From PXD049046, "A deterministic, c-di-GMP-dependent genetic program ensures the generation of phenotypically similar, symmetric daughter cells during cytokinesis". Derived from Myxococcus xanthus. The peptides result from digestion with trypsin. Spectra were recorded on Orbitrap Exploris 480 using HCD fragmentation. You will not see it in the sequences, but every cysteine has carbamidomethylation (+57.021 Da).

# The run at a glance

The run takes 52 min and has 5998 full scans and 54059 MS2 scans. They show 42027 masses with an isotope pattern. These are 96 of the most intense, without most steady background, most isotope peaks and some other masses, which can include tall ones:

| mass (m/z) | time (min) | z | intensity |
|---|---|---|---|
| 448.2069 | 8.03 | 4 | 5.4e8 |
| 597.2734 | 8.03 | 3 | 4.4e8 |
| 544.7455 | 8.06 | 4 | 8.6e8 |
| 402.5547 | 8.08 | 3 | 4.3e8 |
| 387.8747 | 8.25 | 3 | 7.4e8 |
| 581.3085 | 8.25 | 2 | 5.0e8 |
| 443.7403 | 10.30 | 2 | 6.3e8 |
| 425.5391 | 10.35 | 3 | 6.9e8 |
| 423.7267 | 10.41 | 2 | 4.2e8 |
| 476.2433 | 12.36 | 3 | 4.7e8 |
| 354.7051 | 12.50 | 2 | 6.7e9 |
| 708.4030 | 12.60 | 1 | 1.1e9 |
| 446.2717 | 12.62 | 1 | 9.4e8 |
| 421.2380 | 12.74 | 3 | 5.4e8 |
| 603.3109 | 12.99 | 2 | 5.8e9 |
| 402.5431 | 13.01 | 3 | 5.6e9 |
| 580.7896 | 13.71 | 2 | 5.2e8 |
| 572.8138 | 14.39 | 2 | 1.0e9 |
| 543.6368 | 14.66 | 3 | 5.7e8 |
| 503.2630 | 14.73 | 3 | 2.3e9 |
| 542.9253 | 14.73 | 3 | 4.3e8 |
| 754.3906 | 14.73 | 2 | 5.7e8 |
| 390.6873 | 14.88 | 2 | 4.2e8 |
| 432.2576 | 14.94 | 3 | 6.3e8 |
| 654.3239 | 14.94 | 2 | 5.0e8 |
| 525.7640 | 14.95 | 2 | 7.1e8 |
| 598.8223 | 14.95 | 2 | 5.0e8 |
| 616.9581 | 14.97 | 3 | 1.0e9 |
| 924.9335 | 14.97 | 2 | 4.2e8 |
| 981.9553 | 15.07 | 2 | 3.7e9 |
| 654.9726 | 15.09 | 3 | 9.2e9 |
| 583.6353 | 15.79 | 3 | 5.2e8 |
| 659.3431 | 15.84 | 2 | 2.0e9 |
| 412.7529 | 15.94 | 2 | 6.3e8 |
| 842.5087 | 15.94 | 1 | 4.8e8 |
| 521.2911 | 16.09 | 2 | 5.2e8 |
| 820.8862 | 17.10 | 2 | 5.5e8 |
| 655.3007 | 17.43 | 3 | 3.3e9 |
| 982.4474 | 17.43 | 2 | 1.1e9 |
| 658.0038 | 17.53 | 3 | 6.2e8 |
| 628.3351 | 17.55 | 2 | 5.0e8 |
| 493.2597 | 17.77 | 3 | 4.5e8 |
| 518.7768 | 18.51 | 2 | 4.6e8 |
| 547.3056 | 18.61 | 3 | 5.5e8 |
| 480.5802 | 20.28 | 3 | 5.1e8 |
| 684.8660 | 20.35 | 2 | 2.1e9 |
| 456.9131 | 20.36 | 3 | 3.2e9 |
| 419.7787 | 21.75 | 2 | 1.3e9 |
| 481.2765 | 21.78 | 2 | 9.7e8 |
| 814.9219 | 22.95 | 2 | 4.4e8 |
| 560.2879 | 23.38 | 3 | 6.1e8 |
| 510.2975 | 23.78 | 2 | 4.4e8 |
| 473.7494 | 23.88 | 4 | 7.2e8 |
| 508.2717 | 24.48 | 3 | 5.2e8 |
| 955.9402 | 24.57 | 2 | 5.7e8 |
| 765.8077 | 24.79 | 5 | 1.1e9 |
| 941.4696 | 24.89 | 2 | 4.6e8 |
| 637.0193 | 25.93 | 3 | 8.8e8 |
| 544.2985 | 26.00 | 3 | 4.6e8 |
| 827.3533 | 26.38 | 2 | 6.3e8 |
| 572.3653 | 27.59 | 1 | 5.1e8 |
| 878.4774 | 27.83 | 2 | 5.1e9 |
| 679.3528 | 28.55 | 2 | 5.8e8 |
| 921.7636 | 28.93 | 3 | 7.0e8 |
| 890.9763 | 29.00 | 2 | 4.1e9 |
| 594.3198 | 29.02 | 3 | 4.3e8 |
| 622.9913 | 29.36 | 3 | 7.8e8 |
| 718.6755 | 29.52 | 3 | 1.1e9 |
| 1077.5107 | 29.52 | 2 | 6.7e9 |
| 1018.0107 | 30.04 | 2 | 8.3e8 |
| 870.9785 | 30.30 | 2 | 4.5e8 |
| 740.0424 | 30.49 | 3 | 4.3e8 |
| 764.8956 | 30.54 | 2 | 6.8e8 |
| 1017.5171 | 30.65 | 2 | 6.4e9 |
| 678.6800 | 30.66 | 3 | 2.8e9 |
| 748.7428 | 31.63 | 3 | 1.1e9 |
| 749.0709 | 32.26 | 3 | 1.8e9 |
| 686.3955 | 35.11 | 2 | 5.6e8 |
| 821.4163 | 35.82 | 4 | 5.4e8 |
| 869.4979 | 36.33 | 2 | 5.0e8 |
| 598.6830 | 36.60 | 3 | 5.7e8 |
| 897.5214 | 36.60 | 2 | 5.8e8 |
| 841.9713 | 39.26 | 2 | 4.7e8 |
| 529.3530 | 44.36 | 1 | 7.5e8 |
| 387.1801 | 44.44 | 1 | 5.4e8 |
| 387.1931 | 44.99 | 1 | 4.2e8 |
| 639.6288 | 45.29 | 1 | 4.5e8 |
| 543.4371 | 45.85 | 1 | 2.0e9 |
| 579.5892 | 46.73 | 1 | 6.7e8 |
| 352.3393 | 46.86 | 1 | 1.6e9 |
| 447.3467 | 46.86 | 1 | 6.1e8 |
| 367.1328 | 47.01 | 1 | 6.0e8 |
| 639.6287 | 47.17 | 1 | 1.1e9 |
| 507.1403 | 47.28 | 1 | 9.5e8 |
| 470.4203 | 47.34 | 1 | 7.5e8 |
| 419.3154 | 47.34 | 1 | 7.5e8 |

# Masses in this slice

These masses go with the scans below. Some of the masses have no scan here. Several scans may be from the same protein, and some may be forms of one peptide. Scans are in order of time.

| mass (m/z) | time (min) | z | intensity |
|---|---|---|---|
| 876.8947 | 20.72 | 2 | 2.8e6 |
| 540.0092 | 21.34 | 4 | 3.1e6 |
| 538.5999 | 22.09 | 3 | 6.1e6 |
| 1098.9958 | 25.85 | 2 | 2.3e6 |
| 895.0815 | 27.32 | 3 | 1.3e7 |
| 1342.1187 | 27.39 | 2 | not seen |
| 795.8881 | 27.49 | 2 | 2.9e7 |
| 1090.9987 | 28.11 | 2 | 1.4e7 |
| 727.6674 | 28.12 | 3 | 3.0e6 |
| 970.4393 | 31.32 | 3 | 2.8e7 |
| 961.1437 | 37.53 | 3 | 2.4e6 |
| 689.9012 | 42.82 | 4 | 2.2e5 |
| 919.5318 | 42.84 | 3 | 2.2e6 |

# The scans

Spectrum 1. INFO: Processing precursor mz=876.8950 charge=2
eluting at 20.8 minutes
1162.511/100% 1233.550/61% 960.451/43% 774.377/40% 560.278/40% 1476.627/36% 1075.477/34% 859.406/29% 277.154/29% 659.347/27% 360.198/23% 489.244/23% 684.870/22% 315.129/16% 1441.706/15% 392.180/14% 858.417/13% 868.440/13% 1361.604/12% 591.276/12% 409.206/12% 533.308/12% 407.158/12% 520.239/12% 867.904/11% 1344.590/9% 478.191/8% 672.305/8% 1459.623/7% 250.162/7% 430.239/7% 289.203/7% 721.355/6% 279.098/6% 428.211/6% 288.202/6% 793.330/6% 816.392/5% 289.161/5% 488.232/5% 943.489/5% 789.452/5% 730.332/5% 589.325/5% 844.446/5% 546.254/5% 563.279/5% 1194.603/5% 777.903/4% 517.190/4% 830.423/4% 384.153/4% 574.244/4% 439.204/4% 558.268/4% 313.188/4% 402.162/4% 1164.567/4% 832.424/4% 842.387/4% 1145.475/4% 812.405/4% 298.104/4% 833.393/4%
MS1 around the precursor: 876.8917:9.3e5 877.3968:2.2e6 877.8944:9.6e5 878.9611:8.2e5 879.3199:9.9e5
Annotation: 289.161 y2 +NR, 360.198 y3 +A, 489.244 y4 +E, 560.278 y5 +A, 659.347 y6 +V, 774.377 y7 +D, 960.451 y8 +W, 1075.477 y9 +D, 1162.511 y10 +S, 1233.550 y11 +A, 1361.604 y12 +Q, 1476.627 y13 +D, 277.154 b2 +LY, 392.180 b3 +D, 520.239 b4 +Q, 591.276 b5 +A, 793.330 b7 +SD, 1145.475 y10-NH3, 1344.590 y12-NH3, 672.305 y12-H2O++, 574.244 b5-NH3, 563.279 a5, 279.098 int YD, 315.129 int DQA, 402.162 int DQAS, 407.158 int YDQ, 478.191 int YDQA
Proposed peptide: LYDQASDWDVAEANR
Posterior probability: 0.99

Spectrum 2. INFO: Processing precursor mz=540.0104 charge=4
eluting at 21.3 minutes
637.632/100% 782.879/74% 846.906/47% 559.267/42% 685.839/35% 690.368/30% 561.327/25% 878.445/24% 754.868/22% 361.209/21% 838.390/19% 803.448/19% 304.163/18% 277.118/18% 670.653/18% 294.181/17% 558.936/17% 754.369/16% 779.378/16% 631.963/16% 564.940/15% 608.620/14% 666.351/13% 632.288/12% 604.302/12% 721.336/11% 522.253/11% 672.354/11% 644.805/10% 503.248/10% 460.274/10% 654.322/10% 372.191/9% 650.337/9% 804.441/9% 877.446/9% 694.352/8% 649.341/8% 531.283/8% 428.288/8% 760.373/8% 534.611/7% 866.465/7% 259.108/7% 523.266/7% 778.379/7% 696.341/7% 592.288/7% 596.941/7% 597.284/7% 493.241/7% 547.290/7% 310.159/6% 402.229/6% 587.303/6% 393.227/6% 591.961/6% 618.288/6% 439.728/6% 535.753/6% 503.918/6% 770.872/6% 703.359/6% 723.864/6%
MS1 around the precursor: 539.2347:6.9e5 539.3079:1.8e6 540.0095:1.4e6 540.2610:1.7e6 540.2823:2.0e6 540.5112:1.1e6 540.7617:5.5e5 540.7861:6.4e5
Annotation: 304.163 y2 +ER, 547.290 y8++, 604.302 y9++ +N, 685.839 y10++ +Y, 754.369 y11++ +H, 503.248 y11+++, 782.879 y12++ +G, 522.253 y12+++, 846.906 y13++ +Q, 564.940 y13+++, 608.620 y14+++ +M, 637.632 y15+++ +S, 670.653 y16+++ +V, 838.390 y13-NH3++, 632.288 b6-H2O, 535.753 precursor-NH3++++, 754.868 y11++ iso1
Proposed peptide: FVSMQGHYNLVYREEER
Posterior probability: 0.99

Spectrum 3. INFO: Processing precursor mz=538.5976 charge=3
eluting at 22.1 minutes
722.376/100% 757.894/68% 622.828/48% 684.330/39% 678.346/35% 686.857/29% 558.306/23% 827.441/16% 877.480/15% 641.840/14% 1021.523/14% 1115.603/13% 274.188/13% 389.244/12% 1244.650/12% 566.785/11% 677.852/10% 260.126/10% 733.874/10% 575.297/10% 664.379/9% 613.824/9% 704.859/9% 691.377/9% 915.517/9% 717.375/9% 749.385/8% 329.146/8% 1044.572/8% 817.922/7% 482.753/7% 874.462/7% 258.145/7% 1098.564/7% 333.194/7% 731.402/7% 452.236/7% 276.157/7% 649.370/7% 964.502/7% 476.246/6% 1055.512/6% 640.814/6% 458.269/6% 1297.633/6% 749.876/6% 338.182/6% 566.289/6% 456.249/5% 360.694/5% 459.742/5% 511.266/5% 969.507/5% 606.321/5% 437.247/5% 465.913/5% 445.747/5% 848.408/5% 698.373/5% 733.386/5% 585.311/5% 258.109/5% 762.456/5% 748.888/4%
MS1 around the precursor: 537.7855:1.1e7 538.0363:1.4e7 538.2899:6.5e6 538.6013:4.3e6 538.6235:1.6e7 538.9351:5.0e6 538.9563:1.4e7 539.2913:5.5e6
Compared with scan 2, this peptide measures about 543.24 Da lighter. Shifted by that mass, divided by the ion's charge: that scan's y11++ to 482.753 (y7++ here), y12++ to 511.266 (y8++ here), y13++ to 575.297 (y9++ here).
Annotation: 338.182 y2 +YR, 437.247 y3 +V, 664.379 y5 +NL, 827.441 y6 +Y, 964.502 y7 +H, 482.753 y7++, 1021.523 y8 +G, 511.266 y8++, 575.297 y9++ +Q, 640.814 y10++ +M, 684.330 y11++ +S, 733.874 y12++ +V, 566.785 y9-NH3++
Proposed peptide: FVSMQGHYNLVYR
Posterior probability: 0.90
Another precursor seems to contribute: VAAQEAEALRADLEK, 3+, precursor 538.62. Ions: 276.157 y2, 731.402 y6, 1044.572 y9, 1115.603 y10, 1244.650 y11

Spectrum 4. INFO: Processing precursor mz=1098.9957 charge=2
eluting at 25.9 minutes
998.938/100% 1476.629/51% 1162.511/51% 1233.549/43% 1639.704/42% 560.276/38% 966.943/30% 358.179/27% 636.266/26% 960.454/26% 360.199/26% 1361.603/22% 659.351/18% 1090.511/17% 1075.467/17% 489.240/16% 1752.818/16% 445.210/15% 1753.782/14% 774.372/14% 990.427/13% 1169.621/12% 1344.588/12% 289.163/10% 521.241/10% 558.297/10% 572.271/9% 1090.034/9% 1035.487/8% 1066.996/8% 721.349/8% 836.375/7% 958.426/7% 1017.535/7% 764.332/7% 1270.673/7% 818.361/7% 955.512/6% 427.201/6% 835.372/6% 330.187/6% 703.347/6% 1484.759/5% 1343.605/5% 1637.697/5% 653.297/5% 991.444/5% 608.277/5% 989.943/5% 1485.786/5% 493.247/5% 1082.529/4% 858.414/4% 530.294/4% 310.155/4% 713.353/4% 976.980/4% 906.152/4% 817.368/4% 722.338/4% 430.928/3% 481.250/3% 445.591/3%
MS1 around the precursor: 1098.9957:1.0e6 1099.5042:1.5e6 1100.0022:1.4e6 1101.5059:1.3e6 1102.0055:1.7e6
Relative to scan 1, this peptide measures about 444.20 Da heavier. The peaks in common include that scan's y6, y7, y8, y9, y10, y11, y12 and y13. Moved by the same mass: that scan's b2 to 721.349 (b6 here), b3 to 836.375 (b7 here), b5 to 1035.487 (b9 here).
Annotation: 289.163 y2 +NR, 360.199 y3 +A, 489.240 y4 +E, 560.276 y5 +A, 659.351 y6 +V, 774.372 y7 +D, 960.454 y8 +W, 1075.467 y9 +D, 1162.511 y10 +S, 1233.549 y11 +A, 1361.603 y12 +Q, 1476.629 y13 +D, 1639.704 y14 +Y, 998.938 y17++ +PM(+15.99)L, 445.210 b4, 558.297 b5 +L, 721.349 b6 +Y, 836.375 b7 +D, 1035.487 b9 +QA, 1637.697 b14, 608.277 y11-H2O++, 1343.605 y12-H2O, 1344.588 y12-NH3, 966.943 y17-CH4SO++, 989.943 y17-H2O++, 990.427 y17-NH3++, 427.201 b4-H2O, 703.347 b6-H2O, 818.361 b7-H2O, 1066.996 precursor-CH4SO++, 358.179 int PM(+15.99)L, 521.241 int PM(+15.99)LY, 636.266 int PM(+15.99)LYD, 764.332 int PM(+15.99)LYDQ
Proposed peptide: LSPM(+15.99)LYDQASDWDVAEANR
Posterior probability: 0.95

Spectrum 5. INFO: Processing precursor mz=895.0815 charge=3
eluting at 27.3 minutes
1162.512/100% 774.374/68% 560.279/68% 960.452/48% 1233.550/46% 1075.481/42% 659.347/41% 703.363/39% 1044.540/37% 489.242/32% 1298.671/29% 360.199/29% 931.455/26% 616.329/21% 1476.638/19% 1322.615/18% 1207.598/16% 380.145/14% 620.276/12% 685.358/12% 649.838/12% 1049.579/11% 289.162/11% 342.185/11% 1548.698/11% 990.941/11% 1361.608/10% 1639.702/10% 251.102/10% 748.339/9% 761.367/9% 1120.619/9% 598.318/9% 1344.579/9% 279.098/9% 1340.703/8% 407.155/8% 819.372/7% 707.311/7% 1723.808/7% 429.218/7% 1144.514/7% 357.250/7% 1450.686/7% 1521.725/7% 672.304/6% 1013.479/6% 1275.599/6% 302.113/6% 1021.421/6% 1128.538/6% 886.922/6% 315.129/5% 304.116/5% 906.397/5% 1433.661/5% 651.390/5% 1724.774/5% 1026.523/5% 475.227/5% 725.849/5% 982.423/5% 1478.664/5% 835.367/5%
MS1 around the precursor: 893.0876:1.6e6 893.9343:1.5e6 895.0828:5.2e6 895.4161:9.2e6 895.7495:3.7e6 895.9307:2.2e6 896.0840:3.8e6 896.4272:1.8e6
Against scan 1, the neutral mass is about 930.45 Da heavier. Shared peaks include that scan's y6, y7, y8, y9, y10, y11, y12 and y13. Shifted by that mass: that scan's b2 to 1207.598 (b11 here), b4 to 1450.686 (b13 here), b5 to 1521.725 (b14 here).
Annotation: 289.162 y2 +NR, 360.199 y3 +A, 489.242 y4 +E, 560.279 y5 +A, 659.347 y6 +V, 774.374 y7 +D, 960.452 y8 +W, 1075.481 y9 +D, 1162.512 y10 +S, 1233.550 y11 +A, 1361.608 y12 +Q, 1476.638 y13 +D, 1639.702 y14 +Y, 990.941 y17++ +PML, 616.329 b6, 703.363 b7 +S, 931.455 b9 +PM, 1044.540 b10 +L, 1207.598 b11 +Y, 1450.686 b13 +DQ, 725.849 b13++, 1521.725 b14 +A, 761.367 b14++, 1344.579 y12-NH3, 672.304 y12-H2O++, 982.423 y17-NH3++, 598.318 b6-H2O, 685.358 b7-H2O, 1026.523 b10-H2O, 1433.661 b13-NH3, 251.102 int YD-CO, 279.098 int YD, 302.113 int DW, 304.116 int SDT, 315.129 int DQA, 342.185 int PML, 407.155 int YDQ, 429.218 int LSPM, 620.276 int PMLYD
Proposed peptide: AKSDTLSPMLYDQASDWDVAEANR
Posterior probability: 0.99

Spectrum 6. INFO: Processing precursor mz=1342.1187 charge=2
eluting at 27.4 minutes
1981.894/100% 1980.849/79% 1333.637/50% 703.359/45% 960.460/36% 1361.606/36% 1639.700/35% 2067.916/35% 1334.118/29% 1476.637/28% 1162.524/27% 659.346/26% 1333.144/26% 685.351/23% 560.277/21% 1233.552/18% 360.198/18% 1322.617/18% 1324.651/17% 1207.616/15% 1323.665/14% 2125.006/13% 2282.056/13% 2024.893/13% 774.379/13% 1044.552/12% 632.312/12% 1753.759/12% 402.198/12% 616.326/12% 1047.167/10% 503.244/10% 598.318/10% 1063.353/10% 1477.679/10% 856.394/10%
Same neutral mass as scan 5, in a different charge state and at about the same time. Shared peaks include scan 5's y6, y7, y8, y10, y11, y12, y13 and y14.
Annotation: 360.198 y3 +ANR, 560.277 y5 +AE, 659.346 y6 +V, 774.379 y7 +D, 960.460 y8 +W, 1162.524 y10 +SD, 1233.552 y11 +A, 1361.606 y12 +Q, 1476.637 y13 +D, 1639.700 y14 +Y, 1980.849 y17 +PML, 2067.916 y18 +S, 2282.056 y20 +TL, 402.198 b4, 503.244 b5 +T, 616.326 b6 +L, 703.359 b7 +S, 1044.552 b10 +PML, 1207.616 b11 +Y, 1322.617 b12 +D, 2024.893 b18, 598.318 b6-H2O, 685.351 b7-H2O
Proposed peptide: AKSDTLSPMLYDQASDWDVAEANR
Posterior probability: 0.99

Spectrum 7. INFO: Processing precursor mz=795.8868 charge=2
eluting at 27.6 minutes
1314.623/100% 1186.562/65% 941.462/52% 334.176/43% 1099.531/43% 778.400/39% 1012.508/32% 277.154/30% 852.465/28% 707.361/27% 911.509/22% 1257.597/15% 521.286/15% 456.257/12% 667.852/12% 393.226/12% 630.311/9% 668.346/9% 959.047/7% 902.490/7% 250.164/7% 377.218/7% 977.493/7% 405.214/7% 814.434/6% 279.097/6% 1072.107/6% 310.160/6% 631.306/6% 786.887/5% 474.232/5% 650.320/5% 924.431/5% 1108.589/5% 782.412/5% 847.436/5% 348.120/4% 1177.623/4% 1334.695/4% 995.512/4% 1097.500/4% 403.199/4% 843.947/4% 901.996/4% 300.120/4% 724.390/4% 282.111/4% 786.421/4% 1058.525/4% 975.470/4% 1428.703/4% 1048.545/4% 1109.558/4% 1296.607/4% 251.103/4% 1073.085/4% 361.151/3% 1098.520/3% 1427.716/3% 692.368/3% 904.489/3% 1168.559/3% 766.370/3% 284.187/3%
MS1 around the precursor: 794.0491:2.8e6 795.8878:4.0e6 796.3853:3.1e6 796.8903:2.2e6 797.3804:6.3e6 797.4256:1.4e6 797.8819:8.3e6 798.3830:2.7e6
Annotation: 393.226 y3 +FAR, 521.286 y4 +Q, 707.361 y5 +W, 778.400 y6 +A, 941.462 y7 +Y, 1012.508 y8 +A, 1099.531 y9 +S, 1186.562 y10 +S, 1257.597 y11 +A, 1314.623 y12 +G, 1427.716 y13 +L, 277.154 b2 +YL, 334.176 b3 +G, 405.214 b4 +A, 650.320 b7 +SSA, 924.431 y7-NH3, 1168.559 y10-H2O, 1296.607 y12-H2O, 474.232 b5-H2O, 377.218 a4, 786.887 precursor-H2O++
Proposed peptide: YLGASSAYAWQFAR
Posterior probability: 0.99

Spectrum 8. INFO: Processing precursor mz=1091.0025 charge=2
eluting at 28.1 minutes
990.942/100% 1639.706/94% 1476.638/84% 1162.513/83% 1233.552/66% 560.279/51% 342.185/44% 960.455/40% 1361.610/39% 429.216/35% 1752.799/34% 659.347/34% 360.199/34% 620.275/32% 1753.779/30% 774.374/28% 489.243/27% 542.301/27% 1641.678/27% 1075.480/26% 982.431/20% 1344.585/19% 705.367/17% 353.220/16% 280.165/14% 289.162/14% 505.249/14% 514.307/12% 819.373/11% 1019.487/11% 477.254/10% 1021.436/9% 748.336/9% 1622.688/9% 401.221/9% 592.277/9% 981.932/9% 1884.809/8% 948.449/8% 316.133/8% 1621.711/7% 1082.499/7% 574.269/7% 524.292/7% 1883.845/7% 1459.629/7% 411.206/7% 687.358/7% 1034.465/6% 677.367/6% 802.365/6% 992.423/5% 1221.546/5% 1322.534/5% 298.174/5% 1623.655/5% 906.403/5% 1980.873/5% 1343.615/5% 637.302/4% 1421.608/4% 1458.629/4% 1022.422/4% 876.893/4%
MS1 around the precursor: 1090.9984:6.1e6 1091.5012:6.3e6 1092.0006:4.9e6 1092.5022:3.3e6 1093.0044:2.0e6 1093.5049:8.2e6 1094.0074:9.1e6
Against scan 4, this peptide measures about 15.99 Da lighter. The peaks in common include scan 4's y7, y8, y9, y10, y11, y12, y13 and y14. Shifted by that mass: that scan's b4 to 429.216, b5 to 542.301, b6 to 705.367, b9 to 1019.487, b14 to 1621.711.
Annotation: 289.162 y2 +NR, 360.199 y3 +A, 489.243 y4 +E, 560.279 y5 +A, 659.347 y6 +V, 774.374 y7 +D, 960.455 y8 +W, 1075.480 y9 +D, 1162.513 y10 +S, 1233.552 y11 +A, 1361.610 y12 +Q, 1476.638 y13 +D, 1639.706 y14 +Y, 1752.799 y15 +L, 876.893 y15++, 1980.873 y17 +PM, 990.942 y17++, 1034.465 y18++ +S, 298.174 b3 +LSP, 429.216 b4 +M, 542.301 b5 +L, 705.367 b6 +Y, 948.449 b8 +DQ, 1019.487 b9 +A, 1221.546 b11 +SD, 1621.711 b14 +WDV, 1344.585 y12-NH3, 1458.629 y13-H2O, 981.932 y17-H2O++, 982.431 y17-NH3++, 280.165 b3-H2O, 411.206 b4-H2O, 524.292 b5-H2O, 687.358 b6-H2O, 401.221 a4, 514.307 a5, 677.367 a6, 316.133 int SPM, 342.185 int PML, 505.249 int PMLY, 620.275 int PMLYD, 748.336 int PMLYDQ, 1459.629 y13-H2O iso1
Proposed peptide: LSPMLYDQASDWDVAEANR
Posterior probability: 0.99

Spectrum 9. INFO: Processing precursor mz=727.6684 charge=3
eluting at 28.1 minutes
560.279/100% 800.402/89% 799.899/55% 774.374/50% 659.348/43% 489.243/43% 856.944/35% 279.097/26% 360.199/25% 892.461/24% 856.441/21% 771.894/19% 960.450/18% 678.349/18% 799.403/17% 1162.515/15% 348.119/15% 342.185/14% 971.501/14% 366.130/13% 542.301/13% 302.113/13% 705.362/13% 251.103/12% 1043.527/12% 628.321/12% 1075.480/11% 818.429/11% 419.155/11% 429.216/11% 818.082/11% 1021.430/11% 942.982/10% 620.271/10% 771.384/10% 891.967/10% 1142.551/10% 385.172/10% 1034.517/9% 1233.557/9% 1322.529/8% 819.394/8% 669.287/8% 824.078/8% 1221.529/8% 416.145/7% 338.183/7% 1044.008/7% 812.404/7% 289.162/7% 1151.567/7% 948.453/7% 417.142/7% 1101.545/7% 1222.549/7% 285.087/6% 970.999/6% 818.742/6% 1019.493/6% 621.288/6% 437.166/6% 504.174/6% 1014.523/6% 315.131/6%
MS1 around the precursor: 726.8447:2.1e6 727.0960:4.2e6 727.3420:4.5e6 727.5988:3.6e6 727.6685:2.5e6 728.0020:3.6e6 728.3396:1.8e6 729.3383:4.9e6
The same neutral mass as scan 8, in a different charge state and at about the same time. Shared peaks include scan 8's y4, y5, y6, y7, y8, y9, y10 and y11.
Annotation: 289.162 y2 +NR, 360.199 y3 +A, 489.243 y4 +E, 560.279 y5 +A, 659.348 y6 +V, 774.374 y7 +D, 960.450 y8 +W, 1075.480 y9 +D, 1162.515 y10 +S, 1233.557 y11 +A, 429.216 b4, 542.301 b5 +L, 705.362 b6 +Y, 948.453 b8 +DQ, 1019.493 b9 +A, 315.131 int DQA, 342.185 int PML, 417.142 int DWD, 504.174 int SDWD, 620.271 int PMLYD
Proposed peptide: LSPMLYDQASDWDVAEANR
Posterior probability: 0.99

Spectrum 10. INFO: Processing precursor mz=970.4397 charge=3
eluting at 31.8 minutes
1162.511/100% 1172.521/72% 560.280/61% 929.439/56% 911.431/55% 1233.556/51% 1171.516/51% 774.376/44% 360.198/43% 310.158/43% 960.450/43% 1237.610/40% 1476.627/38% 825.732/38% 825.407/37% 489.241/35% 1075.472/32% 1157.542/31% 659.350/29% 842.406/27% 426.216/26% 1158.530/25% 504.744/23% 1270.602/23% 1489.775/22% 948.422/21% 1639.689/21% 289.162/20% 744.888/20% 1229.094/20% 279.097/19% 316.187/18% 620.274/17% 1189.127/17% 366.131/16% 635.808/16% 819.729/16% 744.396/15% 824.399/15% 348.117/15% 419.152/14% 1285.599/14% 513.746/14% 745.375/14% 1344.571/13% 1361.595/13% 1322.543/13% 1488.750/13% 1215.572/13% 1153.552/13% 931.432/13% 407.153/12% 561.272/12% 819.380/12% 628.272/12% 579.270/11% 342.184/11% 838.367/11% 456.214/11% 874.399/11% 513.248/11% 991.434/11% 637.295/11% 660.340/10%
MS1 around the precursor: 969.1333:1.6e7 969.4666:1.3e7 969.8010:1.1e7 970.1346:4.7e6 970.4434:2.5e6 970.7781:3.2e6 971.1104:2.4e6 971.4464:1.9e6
Against scan 6, the neutral mass is about 226.07 Da heavier. Recurring here: that scan's y6, y7, y8, y10, y11, y12, y13 and y14. Moved by the same mass: that scan's b4 to 628.272, b6 to 842.406, b7 to 929.439, b10 to 1270.602.
Annotation: 289.162 y2 +NR, 360.198 y3 +A, 489.241 y4 +E, 560.280 y5 +A, 659.350 y6 +V, 774.376 y7 +D, 960.450 y8 +W, 1075.472 y9 +D, 1162.511 y10 +S, 1233.556 y11 +A, 1361.595 y12 +Q, 1476.627 y13 +D, 1639.689 y14 +Y, 426.216 b2 +AK(+226.08), 513.248 b3 +S, 628.272 b4 +D, 842.406 b6 +TL, 929.439 b7 +S, 513.746 b8++ +P, 1157.542 b9 +M, 579.270 b9++, 1270.602 b10 +L, 635.808 b10++, 874.399 b14++, 1344.571 y12-NH3, 824.399 b6-H2O, 911.431 b7-H2O, 456.214 b7-H2O++, 504.744 b8-H2O++, 279.097 int YD, 342.184 int PML, 407.153 int YDQ, 620.274 int PMLYD
Proposed peptide: AK(+226.08)SDTLSPMLYDQASDWDVAEANR
Posterior probability: 0.85

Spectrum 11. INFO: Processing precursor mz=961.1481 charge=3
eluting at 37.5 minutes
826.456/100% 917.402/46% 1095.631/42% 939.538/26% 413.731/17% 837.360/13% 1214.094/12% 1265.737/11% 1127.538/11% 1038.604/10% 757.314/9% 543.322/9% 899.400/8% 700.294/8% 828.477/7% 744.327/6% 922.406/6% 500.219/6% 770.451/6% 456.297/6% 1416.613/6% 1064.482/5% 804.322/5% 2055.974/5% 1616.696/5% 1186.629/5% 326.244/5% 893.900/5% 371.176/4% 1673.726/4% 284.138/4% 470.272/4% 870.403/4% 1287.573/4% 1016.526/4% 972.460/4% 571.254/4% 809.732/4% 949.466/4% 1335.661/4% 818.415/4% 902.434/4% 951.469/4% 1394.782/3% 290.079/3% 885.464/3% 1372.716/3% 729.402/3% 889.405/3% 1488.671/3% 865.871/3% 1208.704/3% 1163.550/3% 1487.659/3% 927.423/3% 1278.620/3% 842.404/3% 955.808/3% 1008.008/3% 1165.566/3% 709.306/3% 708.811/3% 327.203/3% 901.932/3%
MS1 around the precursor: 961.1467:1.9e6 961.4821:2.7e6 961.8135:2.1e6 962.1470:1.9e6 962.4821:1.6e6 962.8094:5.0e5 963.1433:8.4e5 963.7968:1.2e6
Annotation: 456.297 y4, 543.322 y5 +S, 729.402 y6 +W, 826.456 y7 +P, 413.731 y7++, 939.538 y8 +I, 470.272 y8++, 1038.604 y9 +V, 1095.631 y10 +G, 1208.704 y11 +I, 1265.737 y12 +G, 1394.782 y13 +E, 804.322 b6, 917.402 b7 +L, 1127.538 b9 +PL, 1287.573 b10 +C, 1416.613 b11 +E, 708.811 b11++, 1487.659 b12 +A, 744.327 b12++, 1616.696 b13 +E, 1673.726 b14 +G, 837.360 b14++, 893.900 b15++ +I, 922.406 b16++ +G, 2055.974 b18 +VI, 899.400 b7-H2O, 700.294 b11-NH3++, 889.405 a7, 284.138 int PW, 290.079 int CE, 327.203 int GIGV, 371.176 int PLC, 500.219 int PLCE, 571.254 int PLCEA, 709.306 b11++ iso1, 1488.671 b12 iso1
Proposed peptide: EEEREMLPLCEAEGIGVIPWSPLAR
Posterior probability: 0.99

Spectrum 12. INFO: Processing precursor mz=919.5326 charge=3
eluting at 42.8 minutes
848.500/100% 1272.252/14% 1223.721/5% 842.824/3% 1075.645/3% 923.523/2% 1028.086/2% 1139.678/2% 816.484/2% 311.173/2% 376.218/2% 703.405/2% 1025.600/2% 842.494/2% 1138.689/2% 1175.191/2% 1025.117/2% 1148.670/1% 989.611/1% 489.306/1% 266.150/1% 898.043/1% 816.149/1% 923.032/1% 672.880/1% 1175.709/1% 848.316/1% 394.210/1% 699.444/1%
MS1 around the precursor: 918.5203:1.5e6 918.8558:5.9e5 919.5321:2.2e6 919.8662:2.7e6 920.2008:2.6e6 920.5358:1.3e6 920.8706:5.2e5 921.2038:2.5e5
Annotation: 376.218 y4, 489.306 y5 +I, 699.444 y7 +PI, 1138.689 y12, 989.611 y19++, 1025.117 y20++ +A, 1075.645 y21++ +T, 1139.678 y22++ +Q, 1175.191 y23++ +A, 1223.721 y24++ +P, 816.149 y24+++, 1272.252 y25++ +P, 848.500 y25+++, 311.173 b3 +NVP, 266.150 int PPA, 394.210 int PPAQ, 816.484 y24+++ iso1
Proposed peptide: NVPPAQTALAWLLSRPAVTAPIIGATK
Posterior probability: 0.90

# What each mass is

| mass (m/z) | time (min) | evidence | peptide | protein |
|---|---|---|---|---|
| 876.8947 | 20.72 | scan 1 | LYDQASDWDVAEANR | Oxidoreductase, aldo/keto reductase family (Q1D590) |
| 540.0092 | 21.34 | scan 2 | FVSMQGHYNLVYREEER | Oxidoreductase, aldo/keto reductase family (Q1D590) |
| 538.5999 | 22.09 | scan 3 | FVSMQGHYNLVYR | Oxidoreductase, aldo/keto reductase family (Q1D590) |
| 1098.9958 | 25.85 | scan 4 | LSPM(+15.99)LYDQASDWDVAEANR | Oxidoreductase, aldo/keto reductase family (Q1D590) |
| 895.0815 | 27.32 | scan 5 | AKSDTLSPMLYDQASDWDVAEANR | Oxidoreductase, aldo/keto reductase family (Q1D590) |
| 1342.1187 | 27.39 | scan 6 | AKSDTLSPMLYDQASDWDVAEANR | Oxidoreductase, aldo/keto reductase family (Q1D590) |
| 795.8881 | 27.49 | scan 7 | YLGASSAYAWQFAR | Oxidoreductase, aldo/keto reductase family (Q1D590) |
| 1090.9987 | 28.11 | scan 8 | LSPMLYDQASDWDVAEANR | Oxidoreductase, aldo/keto reductase family (Q1D590) |
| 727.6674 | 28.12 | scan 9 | LSPMLYDQASDWDVAEANR | Oxidoreductase, aldo/keto reductase family (Q1D590) |
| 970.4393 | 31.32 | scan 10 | AK(+226.08)SDTLSPMLYDQASDWDVAEANR | Oxidoreductase, aldo/keto reductase family (Q1D590) |
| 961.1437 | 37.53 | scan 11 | EEEREMLPLCEAEGIGVIPWSPLAR | Oxidoreductase, aldo/keto reductase family (Q1D590) |
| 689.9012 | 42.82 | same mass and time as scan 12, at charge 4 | NVPPAQTALAWLLSRPAVTAPIIGATK | Oxidoreductase, aldo/keto reductase family (Q1D590) |
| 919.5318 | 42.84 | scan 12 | NVPPAQTALAWLLSRPAVTAPIIGATK | Oxidoreductase, aldo/keto reductase family (Q1D590) |

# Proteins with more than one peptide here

- Scans 1, 2, 3, 4, 5, 6, 7, 8, 9, 10, 11 and 12: 8 peptides of Oxidoreductase, aldo/keto reductase family (MXAN_4003, Q1D590). These scans cover residues 153-166, 179-216, 235-258 and 265-291 of its 326 residues.